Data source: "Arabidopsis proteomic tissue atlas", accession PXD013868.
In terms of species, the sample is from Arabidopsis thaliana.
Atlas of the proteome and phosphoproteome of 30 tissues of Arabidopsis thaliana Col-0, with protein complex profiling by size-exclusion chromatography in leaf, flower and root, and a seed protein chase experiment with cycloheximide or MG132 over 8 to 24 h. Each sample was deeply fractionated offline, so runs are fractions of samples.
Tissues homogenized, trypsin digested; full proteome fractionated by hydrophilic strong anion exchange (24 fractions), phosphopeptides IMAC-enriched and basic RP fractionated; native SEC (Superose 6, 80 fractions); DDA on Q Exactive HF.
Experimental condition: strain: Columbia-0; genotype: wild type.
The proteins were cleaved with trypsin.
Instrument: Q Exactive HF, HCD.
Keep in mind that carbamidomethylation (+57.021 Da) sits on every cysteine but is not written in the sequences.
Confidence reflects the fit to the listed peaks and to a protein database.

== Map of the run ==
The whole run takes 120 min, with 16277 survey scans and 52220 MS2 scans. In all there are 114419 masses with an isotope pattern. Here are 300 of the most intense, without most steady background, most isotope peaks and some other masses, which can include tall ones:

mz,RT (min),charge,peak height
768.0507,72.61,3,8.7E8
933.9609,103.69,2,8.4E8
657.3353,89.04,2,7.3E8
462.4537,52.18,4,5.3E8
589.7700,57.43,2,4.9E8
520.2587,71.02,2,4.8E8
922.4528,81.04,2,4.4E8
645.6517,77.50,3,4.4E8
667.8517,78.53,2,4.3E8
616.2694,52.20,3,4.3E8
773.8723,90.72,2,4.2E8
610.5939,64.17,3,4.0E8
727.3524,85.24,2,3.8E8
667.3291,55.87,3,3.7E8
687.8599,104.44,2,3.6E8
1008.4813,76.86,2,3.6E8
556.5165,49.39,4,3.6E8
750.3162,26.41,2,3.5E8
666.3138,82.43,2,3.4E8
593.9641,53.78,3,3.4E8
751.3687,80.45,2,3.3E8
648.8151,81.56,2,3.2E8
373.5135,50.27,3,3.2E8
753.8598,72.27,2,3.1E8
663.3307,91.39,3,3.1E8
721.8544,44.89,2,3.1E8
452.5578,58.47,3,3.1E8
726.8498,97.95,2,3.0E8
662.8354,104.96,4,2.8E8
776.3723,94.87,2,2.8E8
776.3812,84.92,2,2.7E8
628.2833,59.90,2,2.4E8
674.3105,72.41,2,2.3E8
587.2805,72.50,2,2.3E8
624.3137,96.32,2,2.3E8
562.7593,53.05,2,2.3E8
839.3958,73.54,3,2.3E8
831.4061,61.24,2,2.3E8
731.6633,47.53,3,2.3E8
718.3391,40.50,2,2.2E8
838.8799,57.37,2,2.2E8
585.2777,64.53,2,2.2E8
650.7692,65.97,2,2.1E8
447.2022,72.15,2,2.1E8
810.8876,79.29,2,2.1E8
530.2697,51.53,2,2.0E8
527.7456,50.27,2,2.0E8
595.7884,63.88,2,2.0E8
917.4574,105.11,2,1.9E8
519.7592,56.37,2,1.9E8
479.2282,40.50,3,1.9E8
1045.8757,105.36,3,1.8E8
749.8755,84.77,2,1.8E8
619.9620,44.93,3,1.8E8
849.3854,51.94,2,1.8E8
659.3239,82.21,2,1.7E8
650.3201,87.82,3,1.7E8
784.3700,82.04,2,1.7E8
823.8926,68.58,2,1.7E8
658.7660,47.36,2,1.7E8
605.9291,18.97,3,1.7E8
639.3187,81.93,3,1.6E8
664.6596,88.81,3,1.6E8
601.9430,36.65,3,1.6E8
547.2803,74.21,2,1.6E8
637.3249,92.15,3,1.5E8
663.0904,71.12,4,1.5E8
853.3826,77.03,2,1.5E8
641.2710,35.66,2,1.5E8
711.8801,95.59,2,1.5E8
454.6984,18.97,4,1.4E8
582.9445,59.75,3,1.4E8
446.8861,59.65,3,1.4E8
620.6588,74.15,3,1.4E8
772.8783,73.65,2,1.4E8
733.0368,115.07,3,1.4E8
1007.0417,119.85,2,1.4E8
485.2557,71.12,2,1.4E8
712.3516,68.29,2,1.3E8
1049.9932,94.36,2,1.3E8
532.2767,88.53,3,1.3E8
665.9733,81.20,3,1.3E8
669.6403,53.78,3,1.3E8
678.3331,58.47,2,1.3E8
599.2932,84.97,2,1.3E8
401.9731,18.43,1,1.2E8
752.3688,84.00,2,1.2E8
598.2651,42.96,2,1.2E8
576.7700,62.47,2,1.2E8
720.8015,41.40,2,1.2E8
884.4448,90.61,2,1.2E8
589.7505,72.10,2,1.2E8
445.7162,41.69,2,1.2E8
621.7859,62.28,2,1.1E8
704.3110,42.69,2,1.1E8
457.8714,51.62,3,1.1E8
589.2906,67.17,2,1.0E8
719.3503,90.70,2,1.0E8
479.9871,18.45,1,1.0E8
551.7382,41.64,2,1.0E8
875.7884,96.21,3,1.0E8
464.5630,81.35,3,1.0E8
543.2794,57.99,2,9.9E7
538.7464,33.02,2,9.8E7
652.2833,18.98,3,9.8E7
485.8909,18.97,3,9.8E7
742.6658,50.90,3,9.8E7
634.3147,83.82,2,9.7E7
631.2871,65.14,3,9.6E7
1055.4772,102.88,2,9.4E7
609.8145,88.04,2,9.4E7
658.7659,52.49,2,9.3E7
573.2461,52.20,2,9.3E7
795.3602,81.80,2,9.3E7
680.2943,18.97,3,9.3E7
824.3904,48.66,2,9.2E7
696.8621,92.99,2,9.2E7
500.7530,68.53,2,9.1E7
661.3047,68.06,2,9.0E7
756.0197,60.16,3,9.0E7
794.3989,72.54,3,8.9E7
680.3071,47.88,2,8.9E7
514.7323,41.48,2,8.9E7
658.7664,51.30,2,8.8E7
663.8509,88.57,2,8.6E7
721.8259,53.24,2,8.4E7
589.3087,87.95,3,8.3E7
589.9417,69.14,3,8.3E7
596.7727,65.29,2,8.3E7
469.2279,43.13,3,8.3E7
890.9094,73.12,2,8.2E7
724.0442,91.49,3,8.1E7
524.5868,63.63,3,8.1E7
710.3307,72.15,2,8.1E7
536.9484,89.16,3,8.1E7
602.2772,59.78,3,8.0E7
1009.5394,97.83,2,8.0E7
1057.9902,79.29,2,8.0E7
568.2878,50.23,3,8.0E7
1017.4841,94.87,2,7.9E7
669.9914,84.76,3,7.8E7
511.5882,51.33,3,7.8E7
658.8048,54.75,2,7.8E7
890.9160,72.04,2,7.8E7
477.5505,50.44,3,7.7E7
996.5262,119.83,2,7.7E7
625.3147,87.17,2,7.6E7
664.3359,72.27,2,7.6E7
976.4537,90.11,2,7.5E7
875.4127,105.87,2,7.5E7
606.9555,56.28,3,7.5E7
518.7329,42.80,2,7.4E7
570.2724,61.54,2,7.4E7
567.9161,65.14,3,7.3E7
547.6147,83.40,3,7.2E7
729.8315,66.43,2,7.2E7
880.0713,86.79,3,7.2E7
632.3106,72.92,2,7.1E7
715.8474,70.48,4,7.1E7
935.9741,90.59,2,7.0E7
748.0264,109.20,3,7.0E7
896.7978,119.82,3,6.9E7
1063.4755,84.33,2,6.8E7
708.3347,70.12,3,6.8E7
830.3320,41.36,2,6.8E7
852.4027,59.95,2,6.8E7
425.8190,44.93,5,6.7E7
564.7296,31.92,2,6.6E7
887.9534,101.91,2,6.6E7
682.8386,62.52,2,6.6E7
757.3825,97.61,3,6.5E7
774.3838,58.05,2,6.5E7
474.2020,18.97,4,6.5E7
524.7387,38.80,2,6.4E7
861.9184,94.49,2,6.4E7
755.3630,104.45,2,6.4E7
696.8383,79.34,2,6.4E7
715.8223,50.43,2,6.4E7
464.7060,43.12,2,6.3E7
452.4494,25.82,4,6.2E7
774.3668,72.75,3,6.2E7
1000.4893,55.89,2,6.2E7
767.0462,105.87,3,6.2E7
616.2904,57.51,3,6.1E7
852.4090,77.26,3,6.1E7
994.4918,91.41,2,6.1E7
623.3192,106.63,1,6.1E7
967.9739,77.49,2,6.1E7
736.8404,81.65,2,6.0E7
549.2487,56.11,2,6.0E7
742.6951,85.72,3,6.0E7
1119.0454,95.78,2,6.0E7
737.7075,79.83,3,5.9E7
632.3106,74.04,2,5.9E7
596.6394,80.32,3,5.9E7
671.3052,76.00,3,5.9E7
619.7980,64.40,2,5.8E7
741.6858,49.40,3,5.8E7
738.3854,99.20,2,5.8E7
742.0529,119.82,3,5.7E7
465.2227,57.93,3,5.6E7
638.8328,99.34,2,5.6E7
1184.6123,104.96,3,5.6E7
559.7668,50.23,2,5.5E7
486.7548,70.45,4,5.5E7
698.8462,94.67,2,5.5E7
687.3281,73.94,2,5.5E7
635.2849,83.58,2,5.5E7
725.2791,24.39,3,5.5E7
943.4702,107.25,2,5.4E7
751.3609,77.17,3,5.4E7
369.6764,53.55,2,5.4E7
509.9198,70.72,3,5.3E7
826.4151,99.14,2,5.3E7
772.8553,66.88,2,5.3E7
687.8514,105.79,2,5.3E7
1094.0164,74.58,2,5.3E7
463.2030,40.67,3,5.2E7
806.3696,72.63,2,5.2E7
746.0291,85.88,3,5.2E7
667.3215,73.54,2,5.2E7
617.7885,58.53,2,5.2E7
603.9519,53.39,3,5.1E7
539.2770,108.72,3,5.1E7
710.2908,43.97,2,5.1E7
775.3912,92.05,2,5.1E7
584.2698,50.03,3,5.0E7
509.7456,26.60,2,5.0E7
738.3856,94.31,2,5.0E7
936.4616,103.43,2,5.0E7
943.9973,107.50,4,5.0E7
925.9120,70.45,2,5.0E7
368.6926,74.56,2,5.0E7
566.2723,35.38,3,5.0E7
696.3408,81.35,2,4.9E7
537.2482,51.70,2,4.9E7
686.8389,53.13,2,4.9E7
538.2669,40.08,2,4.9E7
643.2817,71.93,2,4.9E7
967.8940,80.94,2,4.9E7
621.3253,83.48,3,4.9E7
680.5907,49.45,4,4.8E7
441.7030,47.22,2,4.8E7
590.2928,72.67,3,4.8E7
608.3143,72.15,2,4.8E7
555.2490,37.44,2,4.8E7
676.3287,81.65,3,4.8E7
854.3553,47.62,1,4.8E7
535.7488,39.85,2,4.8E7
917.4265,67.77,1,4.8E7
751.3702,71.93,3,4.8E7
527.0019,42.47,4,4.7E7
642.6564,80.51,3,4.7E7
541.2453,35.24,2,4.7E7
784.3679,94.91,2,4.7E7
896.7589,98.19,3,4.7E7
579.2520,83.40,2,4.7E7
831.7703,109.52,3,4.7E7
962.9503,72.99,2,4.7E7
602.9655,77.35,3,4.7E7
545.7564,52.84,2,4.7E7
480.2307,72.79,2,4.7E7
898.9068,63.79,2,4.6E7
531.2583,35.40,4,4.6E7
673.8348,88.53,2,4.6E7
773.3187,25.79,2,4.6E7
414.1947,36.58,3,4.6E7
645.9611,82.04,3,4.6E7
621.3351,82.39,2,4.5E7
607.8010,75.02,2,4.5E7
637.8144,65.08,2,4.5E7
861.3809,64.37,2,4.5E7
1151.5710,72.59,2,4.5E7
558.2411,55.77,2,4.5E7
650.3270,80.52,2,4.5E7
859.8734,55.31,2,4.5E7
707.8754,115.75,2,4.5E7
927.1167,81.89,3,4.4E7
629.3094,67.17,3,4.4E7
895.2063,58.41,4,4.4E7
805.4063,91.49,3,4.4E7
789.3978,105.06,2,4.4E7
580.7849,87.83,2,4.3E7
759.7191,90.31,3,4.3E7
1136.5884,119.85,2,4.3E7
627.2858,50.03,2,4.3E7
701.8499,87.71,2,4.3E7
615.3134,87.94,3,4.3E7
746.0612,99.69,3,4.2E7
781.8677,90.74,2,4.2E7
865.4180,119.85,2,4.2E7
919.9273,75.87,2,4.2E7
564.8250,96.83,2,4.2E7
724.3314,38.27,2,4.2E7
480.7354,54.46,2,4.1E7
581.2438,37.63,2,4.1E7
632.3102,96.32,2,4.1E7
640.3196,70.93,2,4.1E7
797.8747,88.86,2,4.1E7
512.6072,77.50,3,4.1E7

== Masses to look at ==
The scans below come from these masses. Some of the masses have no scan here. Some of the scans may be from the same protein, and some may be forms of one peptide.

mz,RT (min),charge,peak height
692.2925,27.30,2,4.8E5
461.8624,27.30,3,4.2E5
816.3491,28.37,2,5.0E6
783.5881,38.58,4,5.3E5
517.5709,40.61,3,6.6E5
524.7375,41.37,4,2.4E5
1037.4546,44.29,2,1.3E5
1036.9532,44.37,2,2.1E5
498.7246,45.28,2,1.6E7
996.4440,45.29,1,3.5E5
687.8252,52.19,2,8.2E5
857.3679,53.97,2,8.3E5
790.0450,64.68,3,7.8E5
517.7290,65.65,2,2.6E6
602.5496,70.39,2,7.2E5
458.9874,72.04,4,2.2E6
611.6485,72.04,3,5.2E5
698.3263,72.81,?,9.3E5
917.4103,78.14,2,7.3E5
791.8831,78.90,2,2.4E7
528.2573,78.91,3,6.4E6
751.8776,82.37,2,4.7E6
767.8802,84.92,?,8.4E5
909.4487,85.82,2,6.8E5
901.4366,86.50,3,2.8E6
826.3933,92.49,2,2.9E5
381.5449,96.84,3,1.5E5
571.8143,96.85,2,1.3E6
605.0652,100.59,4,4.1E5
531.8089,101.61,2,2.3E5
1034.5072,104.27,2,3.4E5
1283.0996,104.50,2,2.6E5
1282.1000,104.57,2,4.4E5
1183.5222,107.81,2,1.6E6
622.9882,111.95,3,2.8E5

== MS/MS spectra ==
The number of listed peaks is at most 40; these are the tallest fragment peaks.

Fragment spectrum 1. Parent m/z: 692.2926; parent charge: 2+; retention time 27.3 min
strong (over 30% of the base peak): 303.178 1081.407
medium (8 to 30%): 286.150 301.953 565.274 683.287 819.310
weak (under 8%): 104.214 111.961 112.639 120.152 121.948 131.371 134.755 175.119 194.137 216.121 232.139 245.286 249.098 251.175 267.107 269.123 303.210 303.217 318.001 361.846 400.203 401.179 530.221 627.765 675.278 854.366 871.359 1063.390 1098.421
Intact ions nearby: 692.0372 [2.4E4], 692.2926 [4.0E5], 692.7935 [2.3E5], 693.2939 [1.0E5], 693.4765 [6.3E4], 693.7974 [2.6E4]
Match: ERDESSDFDQR
Match probability: 0.99
Peak identities:
* 175.12 = y1
* 269.12 = b2-NH3
* 286.15 = b2
* 303.18 = y2
* 401.18 = b3
* 530.22 = b4
* 565.27 = y4
* 627.77 = y10^2+
* 683.29 = precursor-H2O^2+
* 819.31 = b7
* 854.37 = y7
* 1063.39 = b9-H2O
* 1081.41 = b9
* 1098.42 = y9

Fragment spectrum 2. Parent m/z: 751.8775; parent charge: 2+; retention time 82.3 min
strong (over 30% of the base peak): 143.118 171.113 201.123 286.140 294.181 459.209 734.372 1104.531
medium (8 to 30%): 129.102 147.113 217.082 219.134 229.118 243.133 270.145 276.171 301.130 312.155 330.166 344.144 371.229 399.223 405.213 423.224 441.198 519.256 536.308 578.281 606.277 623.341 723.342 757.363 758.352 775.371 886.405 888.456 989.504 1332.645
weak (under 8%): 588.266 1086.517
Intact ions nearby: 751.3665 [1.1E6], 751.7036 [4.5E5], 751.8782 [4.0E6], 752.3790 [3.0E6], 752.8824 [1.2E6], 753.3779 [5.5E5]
Match: GLDIDTIQQHYTV
Match probability: 0.99
Peak identities:
* 143.12 = a2
* 171.11 = b2
* 201.12 = y2-H2O
* 217.08 = internal DT
* 219.13 = y2
* 229.12 = internal LD
* 286.14 = b3
* 301.13 = internal HY
* 312.16 = internal IDT-H2O
* 330.17 = internal IDT
* 344.14 = internal DID
* 371.23 = a4
* 399.22 = b4
* 519.26 = y4
* 757.36 = y6-H2O
* 758.35 = y6-NH3
* 775.37 = y6
* 888.46 = y7
* 989.50 = y8
* 1086.52 = y9-H2O
* 1104.53 = y9
* 1332.65 = y11

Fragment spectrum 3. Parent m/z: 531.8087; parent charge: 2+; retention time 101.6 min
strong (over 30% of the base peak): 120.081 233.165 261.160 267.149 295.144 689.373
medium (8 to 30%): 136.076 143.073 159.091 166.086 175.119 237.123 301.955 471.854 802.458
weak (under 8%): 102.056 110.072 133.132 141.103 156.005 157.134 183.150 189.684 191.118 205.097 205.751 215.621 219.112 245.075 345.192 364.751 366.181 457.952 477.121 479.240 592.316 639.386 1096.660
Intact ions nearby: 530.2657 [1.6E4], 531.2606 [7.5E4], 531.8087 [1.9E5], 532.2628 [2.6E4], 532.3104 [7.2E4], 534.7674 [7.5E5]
Match: LFLPLW(kyn)NR
Match probability: 0.90
Peak identities:
* 120.08 = immonium F
* 159.09 = immonium W
* 175.12 = y1
* 233.17 = a2
* 261.16 = b2
* 345.19 = y5^2+
* 479.24 = y3
* 592.32 = y4
* 689.37 = y5
* 802.46 = y6

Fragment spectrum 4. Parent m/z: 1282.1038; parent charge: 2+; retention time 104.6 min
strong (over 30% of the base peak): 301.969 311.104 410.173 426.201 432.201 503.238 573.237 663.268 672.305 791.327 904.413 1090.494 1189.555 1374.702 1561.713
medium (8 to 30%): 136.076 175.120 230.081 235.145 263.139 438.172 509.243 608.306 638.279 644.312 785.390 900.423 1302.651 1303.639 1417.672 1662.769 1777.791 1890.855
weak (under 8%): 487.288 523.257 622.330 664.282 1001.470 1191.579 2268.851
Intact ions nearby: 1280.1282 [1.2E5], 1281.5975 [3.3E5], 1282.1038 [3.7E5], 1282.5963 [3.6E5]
Match: YVYM(ox)VLDTGSDIVWLQCAPCR with an M+1 precursor
Match probability: 0.99
Peak identities:
* 136.08 = immonium Y
* 175.12 = y1
* 235.15 = a2
* 263.14 = b2
* 311.10 = internal YM(ox)
* 410.17 = internal VYM(ox)
* 426.20 = b3
* 432.20 = y3
* 503.24 = y4
* 509.24 = b4-CH4SO
* 523.26 = internal YM(ox)VL
* 573.24 = b4
* 608.31 = b5-CH4SO
* 644.31 = a5
* 663.27 = y5
* 672.31 = b5
* 785.39 = b6
* 791.33 = y6
* 900.42 = b7
* 904.41 = y7
* 1001.47 = b8
* 1090.49 = y8
* 1189.56 = y9
* 1302.65 = y10
* 1417.67 = y11
* 1561.71 = y13
* 1662.77 = y14
* 1777.79 = y15

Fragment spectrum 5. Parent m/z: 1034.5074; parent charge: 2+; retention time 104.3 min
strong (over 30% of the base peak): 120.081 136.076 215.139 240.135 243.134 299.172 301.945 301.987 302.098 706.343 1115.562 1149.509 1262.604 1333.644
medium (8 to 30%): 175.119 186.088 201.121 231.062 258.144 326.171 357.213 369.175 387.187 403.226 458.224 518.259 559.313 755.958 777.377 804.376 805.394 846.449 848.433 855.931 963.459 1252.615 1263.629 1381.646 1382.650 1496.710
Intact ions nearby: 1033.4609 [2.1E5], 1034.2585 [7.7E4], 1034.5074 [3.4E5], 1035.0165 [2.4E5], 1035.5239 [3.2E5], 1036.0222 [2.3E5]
Match: IGSLEAYAIDAWASTDQQK with an M+1 precursor
Match probability: 0.98
Peak identities:
* 136.08 = immonium Y
* 240.14 = b3-H2O
* 258.14 = b3
* 387.19 = internal GSLE
* 403.23 = y3
* 518.26 = y4
* 706.34 = y6
* 777.38 = y7
* 963.46 = y8
* 1149.51 = y10
* 1262.60 = y11
* 1333.64 = y12
* 1496.71 = y13

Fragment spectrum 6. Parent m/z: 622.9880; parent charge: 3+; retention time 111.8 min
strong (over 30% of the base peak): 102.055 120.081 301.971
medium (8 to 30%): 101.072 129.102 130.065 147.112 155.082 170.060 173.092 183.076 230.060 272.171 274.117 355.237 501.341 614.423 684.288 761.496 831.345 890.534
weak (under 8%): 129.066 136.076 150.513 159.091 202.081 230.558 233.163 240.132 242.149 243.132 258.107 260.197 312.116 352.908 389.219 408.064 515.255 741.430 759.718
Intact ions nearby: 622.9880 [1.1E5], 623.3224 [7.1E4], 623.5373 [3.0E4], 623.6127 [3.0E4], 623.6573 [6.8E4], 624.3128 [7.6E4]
Match: EAEDKEFQEFIQLLK
Match probability: 0.90
Peak identities:
* 101.07 = immonium Q
* 102.06 = a1
* 120.08 = immonium F
* 129.10 = y1-H2O
* 147.11 = y1
* 173.09 = a2
* 183.08 = b2-H2O
* 242.15 = internal IQ
* 258.11 = internal QE
* 260.20 = y2
* 312.12 = b3-H2O
* 389.22 = internal FIQ
* 501.34 = y4
* 614.42 = y5
* 684.29 = b6-H2O
* 761.50 = y6
* 831.35 = b7-H2O
* 890.53 = y7

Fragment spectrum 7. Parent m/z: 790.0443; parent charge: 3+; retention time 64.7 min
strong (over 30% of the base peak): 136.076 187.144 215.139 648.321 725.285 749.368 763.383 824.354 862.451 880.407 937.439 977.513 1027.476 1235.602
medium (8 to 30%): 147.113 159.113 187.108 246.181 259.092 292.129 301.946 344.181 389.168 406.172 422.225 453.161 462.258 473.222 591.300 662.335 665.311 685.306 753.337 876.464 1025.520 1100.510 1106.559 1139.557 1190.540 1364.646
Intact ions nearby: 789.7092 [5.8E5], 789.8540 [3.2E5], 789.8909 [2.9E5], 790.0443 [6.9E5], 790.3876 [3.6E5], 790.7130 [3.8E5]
Match: HSQDQEVIYQNYITPESSTK with an M+1 precursor
Match probability: 0.99
Peak identities:
* 136.08 = immonium Y
* 147.11 = y1
* 187.14 = internal IT-CO
* 215.14 = internal IT
* 292.13 = internal YQ
* 406.17 = internal YQN
* 422.23 = y4
* 648.32 = y6
* 725.29 = b6
* 749.37 = y7
* 753.34 = b12^2+
* 763.38 = y13-H2O^2+
* 824.35 = b7
* 862.45 = y8
* 937.44 = b8
* 1025.52 = y9
* 1100.51 = b9
* 1139.56 = y10

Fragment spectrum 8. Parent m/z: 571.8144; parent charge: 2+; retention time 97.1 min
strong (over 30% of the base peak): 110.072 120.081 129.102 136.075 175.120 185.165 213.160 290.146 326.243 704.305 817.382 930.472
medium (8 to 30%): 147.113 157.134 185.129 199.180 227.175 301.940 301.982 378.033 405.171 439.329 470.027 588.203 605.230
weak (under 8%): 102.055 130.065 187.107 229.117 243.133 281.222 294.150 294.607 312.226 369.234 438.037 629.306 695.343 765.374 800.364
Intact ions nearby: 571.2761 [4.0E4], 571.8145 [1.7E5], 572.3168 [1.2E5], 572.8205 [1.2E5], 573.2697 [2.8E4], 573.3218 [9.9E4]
Match: VIILDGTHM(ox)K
Match probability: 0.99
Peak identities:
* 110.07 = immonium H
* 129.10 = y1-H2O
* 147.11 = y1
* 185.17 = a2
* 199.18 = internal II-CO
* 213.16 = b2
* 227.18 = internal II
* 229.12 = internal LD
* 294.15 = y2
* 326.24 = b3
* 439.33 = b4
* 704.31 = y6
* 800.36 = y7-NH3
* 817.38 = y7
* 930.47 = y8

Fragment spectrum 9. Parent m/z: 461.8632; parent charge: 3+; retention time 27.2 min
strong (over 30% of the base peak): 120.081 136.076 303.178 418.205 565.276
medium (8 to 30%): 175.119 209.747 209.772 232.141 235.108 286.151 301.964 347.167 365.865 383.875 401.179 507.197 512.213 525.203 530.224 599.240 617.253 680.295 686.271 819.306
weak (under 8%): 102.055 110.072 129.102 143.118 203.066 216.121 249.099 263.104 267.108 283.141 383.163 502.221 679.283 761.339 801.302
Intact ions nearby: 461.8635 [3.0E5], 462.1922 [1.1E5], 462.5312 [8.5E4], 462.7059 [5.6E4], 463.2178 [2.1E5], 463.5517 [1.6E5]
The same neutral mass as scan 1, at another charge and at about the same time. The peaks in common include scan 1's b2, b3, b4, b7, y1, y2 and y4.
Match: ERDESSDFDQR
Match probability: 0.99
Peak identities:
* 102.06 = a1
* 120.08 = immonium F
* 175.12 = y1
* 203.07 = internal SD
* 235.11 = internal DF-CO
* 263.10 = internal DF
* 283.14 = y4^2+
* 286.15 = b2
* 303.18 = y2
* 383.16 = b3-H2O
* 401.18 = b3
* 418.21 = y3
* 512.21 = b4-H2O
* 530.22 = b4
* 565.28 = y4
* 599.24 = b5-H2O
* 617.25 = b5
* 680.30 = y5
* 686.27 = b6-H2O
* 801.30 = b7-H2O
* 819.31 = b7

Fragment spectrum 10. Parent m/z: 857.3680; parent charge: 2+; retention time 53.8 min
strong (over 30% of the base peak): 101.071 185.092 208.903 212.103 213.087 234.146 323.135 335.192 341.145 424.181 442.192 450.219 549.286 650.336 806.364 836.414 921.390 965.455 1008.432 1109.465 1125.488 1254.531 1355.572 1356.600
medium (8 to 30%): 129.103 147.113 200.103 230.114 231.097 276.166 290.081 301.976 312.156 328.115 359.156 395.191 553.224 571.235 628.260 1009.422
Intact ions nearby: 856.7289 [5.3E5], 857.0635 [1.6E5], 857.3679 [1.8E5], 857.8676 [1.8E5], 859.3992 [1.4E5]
Match: SPSSDTSSSQNSCLTR
Match probability: 0.55
Peak identities:
* 101.07 = immonium Q
* 185.09 = b2
* 276.17 = y2
* 341.15 = b4-H2O
* 359.16 = b4
* 549.29 = y4
* 965.46 = y8
* 1355.57 = y12

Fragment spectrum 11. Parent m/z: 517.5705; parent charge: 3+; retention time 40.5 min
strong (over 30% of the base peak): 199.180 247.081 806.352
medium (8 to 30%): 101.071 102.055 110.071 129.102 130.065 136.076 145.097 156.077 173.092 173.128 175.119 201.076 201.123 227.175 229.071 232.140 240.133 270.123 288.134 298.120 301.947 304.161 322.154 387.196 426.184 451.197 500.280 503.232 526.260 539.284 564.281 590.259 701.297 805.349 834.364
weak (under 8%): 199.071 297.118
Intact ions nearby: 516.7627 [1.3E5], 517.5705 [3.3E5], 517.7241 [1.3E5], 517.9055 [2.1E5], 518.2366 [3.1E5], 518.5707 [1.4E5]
Match: EKGEIEGDELEM(ox)R
Match probability: 0.90
Peak identities:
* 102.06 = a1
* 175.12 = y1
* 240.13 = b2-H2O
* 322.15 = y2
* 387.20 = y3-CH4SO
* 451.20 = y3
* 500.28 = y4-CH4SO
* 539.28 = b5-H2O
* 564.28 = y4

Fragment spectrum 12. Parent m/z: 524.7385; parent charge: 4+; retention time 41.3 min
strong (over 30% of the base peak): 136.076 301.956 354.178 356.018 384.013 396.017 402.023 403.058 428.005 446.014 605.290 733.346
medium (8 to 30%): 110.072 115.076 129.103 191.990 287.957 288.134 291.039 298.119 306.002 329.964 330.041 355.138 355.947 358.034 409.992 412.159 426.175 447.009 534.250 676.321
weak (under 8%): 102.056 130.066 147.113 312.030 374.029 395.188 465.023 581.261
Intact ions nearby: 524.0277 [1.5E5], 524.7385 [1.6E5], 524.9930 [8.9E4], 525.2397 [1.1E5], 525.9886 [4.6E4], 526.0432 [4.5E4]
Match: unidentified

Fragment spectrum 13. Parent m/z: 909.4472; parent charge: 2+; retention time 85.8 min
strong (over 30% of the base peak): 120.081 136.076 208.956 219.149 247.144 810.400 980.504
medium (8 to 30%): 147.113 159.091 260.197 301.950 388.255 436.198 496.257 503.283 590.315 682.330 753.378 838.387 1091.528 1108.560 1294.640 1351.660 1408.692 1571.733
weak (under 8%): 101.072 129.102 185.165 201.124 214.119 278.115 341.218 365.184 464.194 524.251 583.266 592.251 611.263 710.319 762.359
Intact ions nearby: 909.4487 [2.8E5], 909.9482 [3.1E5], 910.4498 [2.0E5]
Match: VFYGGWQAVGYSDQIK
Match probability: 0.99
Peak identities:
* 101.07 = immonium Q
* 120.08 = immonium F
* 129.10 = y1-H2O
* 136.08 = immonium Y
* 147.11 = y1
* 159.09 = immonium W
* 219.15 = a2
* 247.14 = b2
* 260.20 = y2
* 278.12 = internal YGG
* 388.26 = y3
* 464.19 = internal YGGW
* 496.26 = a5
* 503.28 = y4
* 524.25 = b5
* 590.32 = y5
* 753.38 = y6
* 810.40 = y7
* 838.39 = b7
* 980.50 = y9
* 1091.53 = y10-NH3
* 1108.56 = y10
* 1294.64 = y11
* 1351.66 = y12
* 1408.69 = y13
* 1571.73 = y14

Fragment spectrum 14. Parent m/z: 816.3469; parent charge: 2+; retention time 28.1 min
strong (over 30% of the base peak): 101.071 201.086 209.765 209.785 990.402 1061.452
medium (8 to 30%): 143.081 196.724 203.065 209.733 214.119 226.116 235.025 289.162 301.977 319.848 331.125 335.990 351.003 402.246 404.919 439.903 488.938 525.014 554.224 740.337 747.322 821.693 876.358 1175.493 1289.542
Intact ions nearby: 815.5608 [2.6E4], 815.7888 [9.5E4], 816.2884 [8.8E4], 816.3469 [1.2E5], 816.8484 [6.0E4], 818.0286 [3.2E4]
Match: AAAENNANEDDDLNR
Match probability: 0.99
Peak identities:
* 143.08 = b2
* 214.12 = b3
* 289.16 = y2
* 402.25 = y3
* 554.22 = b6-NH3
* 747.32 = y6
* 876.36 = y7
* 990.40 = y8
* 1061.45 = y9
* 1175.49 = y10
* 1289.54 = y11

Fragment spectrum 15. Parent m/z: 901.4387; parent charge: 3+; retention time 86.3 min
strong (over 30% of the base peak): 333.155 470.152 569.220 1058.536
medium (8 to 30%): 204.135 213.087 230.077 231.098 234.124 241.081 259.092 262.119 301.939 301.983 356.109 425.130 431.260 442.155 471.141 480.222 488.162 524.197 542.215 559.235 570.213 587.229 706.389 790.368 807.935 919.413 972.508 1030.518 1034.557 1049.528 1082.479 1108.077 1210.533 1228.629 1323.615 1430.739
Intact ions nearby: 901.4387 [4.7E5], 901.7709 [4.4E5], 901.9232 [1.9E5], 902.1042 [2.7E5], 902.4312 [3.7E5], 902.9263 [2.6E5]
Match: EEDNVGDTEVALTTGHSQLFQNLGK
Match probability: 0.90
Peak identities:
* 204.14 = y2
* 230.08 = internal DN
* 231.10 = a2
* 241.08 = b2-H2O
* 259.09 = b2
* 356.11 = b3-H2O
* 431.26 = y4
* 470.15 = b4-H2O
* 471.14 = b4-NH3
* 488.16 = b4
* 559.24 = a5
* 569.22 = b5-H2O
* 570.21 = b5-NH3
* 587.23 = b5
* 706.39 = y6
* 807.94 = y15^2+
* 972.51 = y18^2+
* 1034.56 = y9
* 1049.53 = y20-H2O^2+
* 1058.54 = y20^2+
* 1108.08 = y21^2+
* 1228.63 = y11
* 1430.74 = y13
Likely also present: NFAFIQYEAQEDATR, charge 2, m/z 901.92; its peaks: b2 262.12, b3 333.16, b4 480.22, y7 790.37, y8 919.41, y9 1082.48, y10 1210.53, y11 1323.62

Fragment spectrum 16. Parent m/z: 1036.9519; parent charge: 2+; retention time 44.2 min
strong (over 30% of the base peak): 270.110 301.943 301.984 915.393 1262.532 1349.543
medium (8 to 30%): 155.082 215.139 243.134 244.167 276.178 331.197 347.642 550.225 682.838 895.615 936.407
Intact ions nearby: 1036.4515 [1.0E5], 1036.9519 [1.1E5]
Match: ELPDGPNSPTESTEGDDSPK with an M+1 precursor
Match probability: 0.60
Peak identities:
* 155.08 = internal GP
* 215.14 = a2
* 243.13 = b2
* 244.17 = y2
* 270.11 = internal PDG
* 331.20 = y3
* 915.39 = y18^2+
* 1262.53 = y12

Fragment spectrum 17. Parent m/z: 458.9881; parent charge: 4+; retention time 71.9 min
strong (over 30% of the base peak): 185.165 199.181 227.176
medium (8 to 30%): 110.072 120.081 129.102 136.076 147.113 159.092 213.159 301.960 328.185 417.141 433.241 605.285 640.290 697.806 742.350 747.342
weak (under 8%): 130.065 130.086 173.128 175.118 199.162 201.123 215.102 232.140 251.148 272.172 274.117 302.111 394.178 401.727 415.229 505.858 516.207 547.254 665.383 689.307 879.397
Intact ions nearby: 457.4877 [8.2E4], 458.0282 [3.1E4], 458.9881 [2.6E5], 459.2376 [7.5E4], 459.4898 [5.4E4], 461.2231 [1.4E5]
Match: ILIVDWDVHHGN(deam)GTQK
Match probability: 0.98
Peak identities:
* 110.07 = immonium H
* 129.10 = y1-H2O
* 130.09 = y1-NH3
* 147.11 = y1
* 159.09 = immonium W
* 185.17 = internal IV-CO
* 199.18 = a2
* 213.16 = internal IV
* 215.10 = internal VD
* 227.18 = b2
* 274.12 = internal DW-CO
* 302.11 = internal DW
* 328.19 = internal IVD
* 415.23 = y4-H2O
* 417.14 = internal DWD
* 433.24 = y4
* 516.21 = internal VDWD
* 547.25 = y10^2+
* 605.29 = y6
* 640.29 = y11^2+
* 689.31 = y12-NH3^2+
* 697.81 = y12^2+
* 742.35 = y7
* 747.34 = y13^2+
* 879.40 = y8

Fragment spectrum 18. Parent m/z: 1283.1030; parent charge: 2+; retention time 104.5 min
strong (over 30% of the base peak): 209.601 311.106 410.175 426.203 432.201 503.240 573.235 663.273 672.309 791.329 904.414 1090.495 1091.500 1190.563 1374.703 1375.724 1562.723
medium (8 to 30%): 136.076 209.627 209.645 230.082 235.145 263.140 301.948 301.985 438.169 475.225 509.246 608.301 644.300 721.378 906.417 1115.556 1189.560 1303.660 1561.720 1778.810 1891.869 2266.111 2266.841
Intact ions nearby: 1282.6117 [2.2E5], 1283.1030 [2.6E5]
Match: YVYM(ox)VLDTGSDIVWLQCAPCR with an M+3 precursor
Match probability: 0.99
Peak identities:
* 136.08 = immonium Y
* 235.15 = a2
* 263.14 = b2
* 311.11 = internal YM(ox)
* 410.18 = internal VYM(ox)
* 426.20 = b3
* 432.20 = y3
* 475.23 = internal M(ox)VLD
* 503.24 = y4
* 509.25 = internal VYM(ox)V
* 573.24 = b4
* 663.27 = y5
* 672.31 = b5
* 791.33 = y6
* 904.41 = y7
* 1090.50 = y8
* 1091.50 = y8 iso1
* 1189.56 = y9
* 1190.56 = y9 iso1
* 1561.72 = y13
* 1562.72 = y13 iso1

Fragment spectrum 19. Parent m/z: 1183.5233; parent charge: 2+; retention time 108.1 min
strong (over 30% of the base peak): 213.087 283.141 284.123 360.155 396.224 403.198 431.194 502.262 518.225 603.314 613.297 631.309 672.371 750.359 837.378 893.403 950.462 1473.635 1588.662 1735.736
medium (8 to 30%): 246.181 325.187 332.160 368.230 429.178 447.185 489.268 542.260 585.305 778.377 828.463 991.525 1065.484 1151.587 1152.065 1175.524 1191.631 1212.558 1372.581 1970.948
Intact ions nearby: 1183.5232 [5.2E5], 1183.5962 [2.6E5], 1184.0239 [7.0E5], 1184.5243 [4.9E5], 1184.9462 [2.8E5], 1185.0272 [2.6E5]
Match: APDFSLFDTCFDLSNM(ox)NEVK
Match probability: 0.99
Peak identities:
* 213.09 = internal PD
* 246.18 = y2
* 284.12 = b3
* 360.16 = internal PDF
* 403.20 = a4
* 431.19 = b4
* 447.19 = internal PDFS
* 489.27 = y4
* 518.23 = b5
* 603.31 = a6
* 613.30 = b6-H2O
* 631.31 = b6
* 778.38 = b7
* 837.38 = y7
* 893.40 = b8
* 950.46 = y8
* 1065.48 = y9
* 1212.56 = y10
* 1372.58 = y11
* 1473.64 = y12
* 1588.66 = y13
* 1735.74 = y14

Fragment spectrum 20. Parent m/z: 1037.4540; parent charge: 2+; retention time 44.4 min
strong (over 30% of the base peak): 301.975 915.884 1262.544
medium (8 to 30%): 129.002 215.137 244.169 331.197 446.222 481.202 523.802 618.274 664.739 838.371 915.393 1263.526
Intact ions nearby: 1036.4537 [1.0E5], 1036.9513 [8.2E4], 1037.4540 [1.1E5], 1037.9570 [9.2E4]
Match: ELPDGPNSPTESTEGDDSPK with an M+2 precursor
Match probability: 0.85
Peak identities:
* 215.14 = a2
* 244.17 = y2
* 331.20 = y3
* 446.22 = y4
* 481.20 = internal PDGPN
* 618.27 = y6
* 915.39 = y18^2+
* 1262.54 = y12

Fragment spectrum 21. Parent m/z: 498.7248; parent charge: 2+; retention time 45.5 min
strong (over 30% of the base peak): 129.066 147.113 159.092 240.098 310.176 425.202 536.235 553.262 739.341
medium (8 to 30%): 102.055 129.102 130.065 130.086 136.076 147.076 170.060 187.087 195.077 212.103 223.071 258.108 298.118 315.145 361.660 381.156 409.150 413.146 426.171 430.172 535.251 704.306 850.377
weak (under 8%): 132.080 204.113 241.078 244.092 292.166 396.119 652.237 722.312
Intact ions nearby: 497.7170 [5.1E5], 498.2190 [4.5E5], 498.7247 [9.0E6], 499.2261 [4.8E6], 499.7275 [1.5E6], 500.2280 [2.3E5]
Match: EQWQDYK
Match probability: 0.99
Peak identities:
* 102.06 = a1
* 129.10 = y1-H2O
* 130.09 = y1-NH3
* 136.08 = immonium Y
* 147.11 = y1
* 159.09 = immonium W
* 240.10 = b2-H2O
* 244.09 = internal QD
* 258.11 = b2
* 292.17 = y2-H2O
* 310.18 = y2
* 315.15 = internal QW
* 361.66 = y5-NH3^2+
* 425.20 = y3
* 430.17 = internal WQD
* 535.25 = y4-H2O
* 536.24 = y4-NH3
* 553.26 = y4
* 722.31 = y5-NH3
* 739.34 = y5
* 850.38 = y6-NH3

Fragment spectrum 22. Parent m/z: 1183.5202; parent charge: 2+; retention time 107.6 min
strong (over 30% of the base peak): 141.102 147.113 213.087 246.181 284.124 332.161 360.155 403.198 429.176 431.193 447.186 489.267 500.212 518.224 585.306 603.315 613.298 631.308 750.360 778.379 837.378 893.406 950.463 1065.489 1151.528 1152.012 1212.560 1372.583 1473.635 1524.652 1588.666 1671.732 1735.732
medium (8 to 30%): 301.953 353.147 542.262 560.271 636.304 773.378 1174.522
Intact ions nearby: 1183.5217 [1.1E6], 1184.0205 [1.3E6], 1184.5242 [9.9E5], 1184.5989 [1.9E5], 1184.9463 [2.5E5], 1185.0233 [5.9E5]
Same precursor as scan 19. Shared peaks include scan 19's y7, y8, y9, y10, y11, y12, y13 and y14.
Match: APDFSLFDTCFDLSNM(ox)NEVK
Match probability: 0.99
Peak identities:
* 141.10 = a2
* 147.11 = y1
* 213.09 = internal PD
* 246.18 = y2
* 284.12 = b3
* 360.16 = internal PDF
* 403.20 = a4
* 431.19 = b4
* 447.19 = internal PDFS
* 489.27 = y4
* 500.21 = b5-H2O
* 518.22 = b5
* 560.27 = internal PDFSL
* 603.32 = a6
* 613.30 = b6-H2O
* 631.31 = b6
* 636.30 = y5
* 773.38 = y7-CH4SO
* 778.38 = b7
* 837.38 = y7
* 893.41 = b8
* 950.46 = y8
* 1065.49 = y9
* 1151.53 = precursor-CH4SO^2+
* 1174.52 = precursor-H2O^2+
* 1212.56 = y10
* 1372.58 = y11
* 1473.64 = y12
* 1588.67 = y13
* 1671.73 = y14-CH4SO
* 1735.73 = y14

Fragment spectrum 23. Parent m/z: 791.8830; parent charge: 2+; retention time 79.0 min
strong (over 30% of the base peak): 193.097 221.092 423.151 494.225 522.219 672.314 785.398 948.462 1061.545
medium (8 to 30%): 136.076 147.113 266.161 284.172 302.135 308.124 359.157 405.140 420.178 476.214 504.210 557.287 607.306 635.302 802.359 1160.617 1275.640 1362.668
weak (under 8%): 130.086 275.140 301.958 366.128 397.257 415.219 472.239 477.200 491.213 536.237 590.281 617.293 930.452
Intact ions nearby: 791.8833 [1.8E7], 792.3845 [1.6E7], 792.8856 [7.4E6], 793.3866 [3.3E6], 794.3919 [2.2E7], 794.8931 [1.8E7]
Match: GYSDVLYLDCLHK
Match probability: 0.99
Peak identities:
* 130.09 = y1-NH3
* 136.08 = immonium Y
* 147.11 = y1
* 193.10 = a2
* 221.09 = b2
* 266.16 = y2-H2O
* 284.17 = y2
* 302.14 = internal SDV
* 308.12 = b3
* 366.13 = internal YSD
* 397.26 = y3
* 405.14 = b4-H2O
* 415.22 = internal SDVL
* 423.15 = b4
* 494.23 = a5
* 504.21 = b5-H2O
* 522.22 = b5
* 557.29 = y4
* 607.31 = a6
* 617.29 = b6-H2O
* 635.30 = b6
* 672.31 = y5
* 785.40 = y6
* 930.45 = y7-H2O
* 948.46 = y7
* 1061.55 = y8
* 1160.62 = y9
* 1275.64 = y10
* 1362.67 = y11

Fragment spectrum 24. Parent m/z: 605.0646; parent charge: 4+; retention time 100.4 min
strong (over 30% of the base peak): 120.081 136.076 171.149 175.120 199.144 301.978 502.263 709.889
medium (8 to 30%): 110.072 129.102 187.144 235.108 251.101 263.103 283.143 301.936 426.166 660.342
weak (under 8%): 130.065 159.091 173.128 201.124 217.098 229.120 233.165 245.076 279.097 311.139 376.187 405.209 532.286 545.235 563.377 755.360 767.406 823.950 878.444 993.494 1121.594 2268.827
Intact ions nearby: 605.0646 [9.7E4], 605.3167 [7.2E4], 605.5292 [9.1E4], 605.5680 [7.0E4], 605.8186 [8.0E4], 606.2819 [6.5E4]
Match: VVFDYFLDPSLKDDEAFIKR
Match probability: 0.90
Peak identities:
* 120.08 = immonium F
* 136.08 = immonium Y
* 171.15 = a2
* 173.13 = internal SL-CO
* 175.12 = y1
* 199.14 = b2
* 201.12 = internal SL
* 229.12 = internal LD
* 235.11 = internal FD-CO
* 245.08 = internal DE
* 251.10 = internal DY-CO
* 263.10 = internal FD
* 279.10 = internal DY
* 283.14 = internal YF-CO
* 311.14 = internal YF
* 376.19 = internal FLD
* 426.17 = internal FDY
* 563.38 = y4
* 709.89 = y12^2+
* 767.41 = y13^2+
* 823.95 = y14^2+
* 993.49 = y8
* 1121.59 = y9

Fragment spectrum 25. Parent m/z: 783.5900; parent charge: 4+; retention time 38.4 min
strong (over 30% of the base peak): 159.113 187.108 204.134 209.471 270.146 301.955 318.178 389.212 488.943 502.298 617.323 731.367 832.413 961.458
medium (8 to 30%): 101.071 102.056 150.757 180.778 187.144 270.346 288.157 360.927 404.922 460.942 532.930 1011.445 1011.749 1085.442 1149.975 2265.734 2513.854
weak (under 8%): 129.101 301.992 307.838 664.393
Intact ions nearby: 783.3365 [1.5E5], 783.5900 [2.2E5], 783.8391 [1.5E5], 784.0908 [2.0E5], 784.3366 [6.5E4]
Match: VSTLTN(deam)GHSNGNHQM(ox)EDDSQETNDLANGK with an M+1 precursor
Match probability: 0.40
Other contenders: VSTLTNGHSN(deam)GNHQM(ox)EDDSQETNDLANGK with an M+1 precursor, 0.35; VSTLTNGHSNGN(deam)HQM(ox)EDDSQETNDLANGK with an M+1 precursor, 0.05
Peak identities (first sequence):
* 101.07 = immonium Q
* 102.06 = immonium E
* 129.10 = y1-H2O
* 159.11 = a2
* 187.11 = b2
* 204.13 = y2
* 270.15 = b3-H2O
* 288.16 = b3
* 318.18 = y3
* 389.21 = y4
* 502.30 = y5
* 731.37 = y7
* 832.41 = y8
* 961.46 = y9
* 1085.44 = b20^2+

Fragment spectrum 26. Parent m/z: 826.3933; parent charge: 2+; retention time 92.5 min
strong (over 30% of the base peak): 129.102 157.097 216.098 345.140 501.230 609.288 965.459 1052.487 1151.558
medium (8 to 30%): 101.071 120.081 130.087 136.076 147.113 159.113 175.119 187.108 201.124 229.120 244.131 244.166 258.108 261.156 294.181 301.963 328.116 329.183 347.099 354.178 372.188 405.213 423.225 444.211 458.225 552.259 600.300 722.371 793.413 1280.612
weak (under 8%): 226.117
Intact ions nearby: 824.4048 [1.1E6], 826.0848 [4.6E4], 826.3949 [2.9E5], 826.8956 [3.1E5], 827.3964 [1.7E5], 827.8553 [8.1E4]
Match: (carb)-ISQEVSGDALGEEFK
Match probability: 0.45
Other contenders: (carb)-LSQEVSGDALGEEFK, 0.45
I/L variants: identical fragment masses.
Peak identities (first sequence):
* 101.07 = immonium Q
* 120.08 = immonium F
* 129.10 = a1
* 130.09 = y1-NH3
* 147.11 = y1
* 157.10 = b1
* 159.11 = internal VS-CO
* 187.11 = internal VS
* 201.12 = internal EV-CO
* 216.10 = internal SQ
* 226.12 = b2-H2O
* 229.12 = internal EV
* 244.13 = b2
* 258.11 = internal QE
* 294.18 = y2
* 345.14 = internal SQE
* 354.18 = b3-H2O
* 372.19 = b3
* 405.21 = y3-H2O
* 423.23 = y3
* 444.21 = internal SQEV
* 501.23 = b4
* 600.30 = b5
* 609.29 = y5
* 722.37 = y6
* 793.41 = y7
* 965.46 = y9
* 1052.49 = y10
* 1151.56 = y11
* 1280.61 = y12

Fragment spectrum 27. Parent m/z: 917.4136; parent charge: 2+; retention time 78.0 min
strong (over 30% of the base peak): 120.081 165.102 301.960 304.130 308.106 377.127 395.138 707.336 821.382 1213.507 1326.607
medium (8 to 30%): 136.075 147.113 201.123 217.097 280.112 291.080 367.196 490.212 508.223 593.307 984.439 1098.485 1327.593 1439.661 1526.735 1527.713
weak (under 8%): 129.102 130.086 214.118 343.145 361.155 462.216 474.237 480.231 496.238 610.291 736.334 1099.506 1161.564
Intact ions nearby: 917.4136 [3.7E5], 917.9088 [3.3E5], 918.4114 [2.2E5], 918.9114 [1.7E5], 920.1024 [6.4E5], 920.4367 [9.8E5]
Match: FCSLLDNYNPNEGYK
Match probability: 0.99
Peak identities:
* 120.08 = immonium F
* 129.10 = y1-H2O
* 130.09 = y1-NH3
* 136.08 = immonium Y
* 147.11 = y1
* 201.12 = internal SL
* 280.11 = a2
* 308.11 = b2
* 343.15 = internal CSL-H2O
* 361.16 = internal CSL
* 367.20 = y3
* 377.13 = b3-H2O
* 395.14 = b3
* 474.24 = internal CSLL
* 480.23 = a4
* 490.21 = b4-H2O
* 496.24 = y4
* 508.22 = b4
* 610.29 = y5
* 707.34 = y6
* 736.33 = b6
* 821.38 = y7
* 984.44 = y8
* 1098.49 = y9
* 1213.51 = y10
* 1326.61 = y11
* 1439.66 = y12
* 1526.74 = y13

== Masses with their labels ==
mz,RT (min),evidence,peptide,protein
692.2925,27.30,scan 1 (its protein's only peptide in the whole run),ERDESSDFDQR,F13G24.140 (rests on one peptide)
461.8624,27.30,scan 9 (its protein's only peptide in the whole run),ERDESSDFDQR,F13G24.140 (rests on one peptide)
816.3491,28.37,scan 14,AAAENNANEDDDLNR,CCR4-2
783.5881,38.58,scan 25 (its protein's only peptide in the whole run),VSTLTN(deam)GHSNGNHQM(ox)EDDSQETNDLANGK with an M+1 precursor (only a guess),"AT4g30600/F17I23_60 (Q9M0A0), if the peptide is right (rests on one peptide)"
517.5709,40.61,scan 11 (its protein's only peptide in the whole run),EKGEIEGDELEM(ox)R,Uncharacterized protein (A0A5S9XDM1) (rests on one peptide)
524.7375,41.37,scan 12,unassigned,-
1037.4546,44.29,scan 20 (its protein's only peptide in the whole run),ELPDGPNSPTESTEGDDSPK with an M+2 precursor,SGR2 (rests on one peptide)
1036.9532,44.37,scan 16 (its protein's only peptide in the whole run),ELPDGPNSPTESTEGDDSPK with an M+1 precursor (uncertain),"SGR2, if the peptide is right (rests on one peptide)"
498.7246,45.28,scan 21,EQWQDYK,Putative serine protease-like protein (Q8RWB6)
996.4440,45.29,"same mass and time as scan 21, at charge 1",EQWQDYK,Putative serine protease-like protein (Q8RWB6)
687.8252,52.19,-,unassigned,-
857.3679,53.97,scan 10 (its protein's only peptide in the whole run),SPSSDTSSSQNSCLTR (uncertain),"GIR1-like zinc ribbon domain-containing protein (A0ME19), if the peptide is right (rests on one peptide)"
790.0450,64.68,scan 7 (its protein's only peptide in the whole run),HSQDQEVIYQNYITPESSTK with an M+1 precursor,Calcineurin-like metallo-phosphoesterase superfamily protein (A8MQN4) (rests on one peptide)
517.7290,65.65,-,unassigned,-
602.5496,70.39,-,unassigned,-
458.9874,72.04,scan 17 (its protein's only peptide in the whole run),ILIVDWDVHHGN(deam)GTQK,histone deacetylase (A0A7G2FHU6) (rests on one peptide)
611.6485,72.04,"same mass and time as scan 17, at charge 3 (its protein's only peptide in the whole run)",ILIVDWDVHHGN(deam)GTQK,histone deacetylase (A0A7G2FHU6) (rests on one peptide)
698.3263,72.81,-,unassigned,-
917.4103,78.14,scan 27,FCSLLDNYNPNEGYK,Putative serine protease-like protein (Q8RWB6)
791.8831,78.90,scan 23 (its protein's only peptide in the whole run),GYSDVLYLDCLHK,BCAT5 (rests on one peptide)
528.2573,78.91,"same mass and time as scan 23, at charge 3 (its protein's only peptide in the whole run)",GYSDVLYLDCLHK,BCAT5 (rests on one peptide)
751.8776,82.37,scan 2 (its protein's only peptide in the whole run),GLDIDTIQQHYTV,AHA8 (or a close relative) (rests on one peptide)
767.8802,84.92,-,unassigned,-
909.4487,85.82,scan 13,VFYGGWQAVGYSDQIK,At4g29890
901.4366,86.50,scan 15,EEDNVGDTEVALTTGHSQLFQNLGK,BRM
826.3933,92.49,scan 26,(carb)-ISQEVSGDALGEEFK (I or L uncertain),RPS6B (or a close relative)
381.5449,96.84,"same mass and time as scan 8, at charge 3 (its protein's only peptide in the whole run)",VIILDGTHM(ox)K,MULE transposase N-terminal all-beta domain-containing protein (Q9LJA9) (rests on one peptide)
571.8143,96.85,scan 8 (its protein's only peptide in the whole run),VIILDGTHM(ox)K,MULE transposase N-terminal all-beta domain-containing protein (Q9LJA9) (rests on one peptide)
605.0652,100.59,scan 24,VVFDYFLDPSLKDDEAFIKR,At4g29890
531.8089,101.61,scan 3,LFLPLW(kyn)NR,G6PD5
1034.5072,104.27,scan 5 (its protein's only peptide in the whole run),IGSLEAYAIDAWASTDQQK with an M+1 precursor,RNR1 (rests on one peptide)
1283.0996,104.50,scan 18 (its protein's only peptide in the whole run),YVYM(ox)VLDTGSDIVWLQCAPCR with an M+3 precursor,APF2 (rests on one peptide)
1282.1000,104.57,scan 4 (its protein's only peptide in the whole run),YVYM(ox)VLDTGSDIVWLQCAPCR with an M+1 precursor,APF2 (rests on one peptide)
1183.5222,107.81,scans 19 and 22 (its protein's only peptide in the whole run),APDFSLFDTCFDLSNM(ox)NEVK,APF2 (rests on one peptide)
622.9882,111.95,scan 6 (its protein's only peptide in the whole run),EAEDKEFQEFIQLLK,RNR1 (rests on one peptide)

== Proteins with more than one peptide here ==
- Scans 4, 18, 19 and 22: 2 peptides of Aspartyl protease family protein 2 (APF2, Q9LNJ3). These scans cover residues 154-174 and 395-414 of its 485 residues.
- Scans 5 and 6: 2 peptides of Ribonuclease II, chloroplastic/mitochondrial (RNR1, Q6NQJ6). These scans cover residues 273-287 and 313-331 of its 803 residues.
- Scans 13 and 24: 2 peptides of Choline monooxygenase, chloroplastic (At4g29890, Q9SZR0). These scans cover residues 91-106 and 350-369 of its 422 residues.
- Scans 21 and 27: 2 peptides of Putative serine protease-like protein (Q8RWB6). These scans cover residues 133-139 and 226-240 of its 434 residues.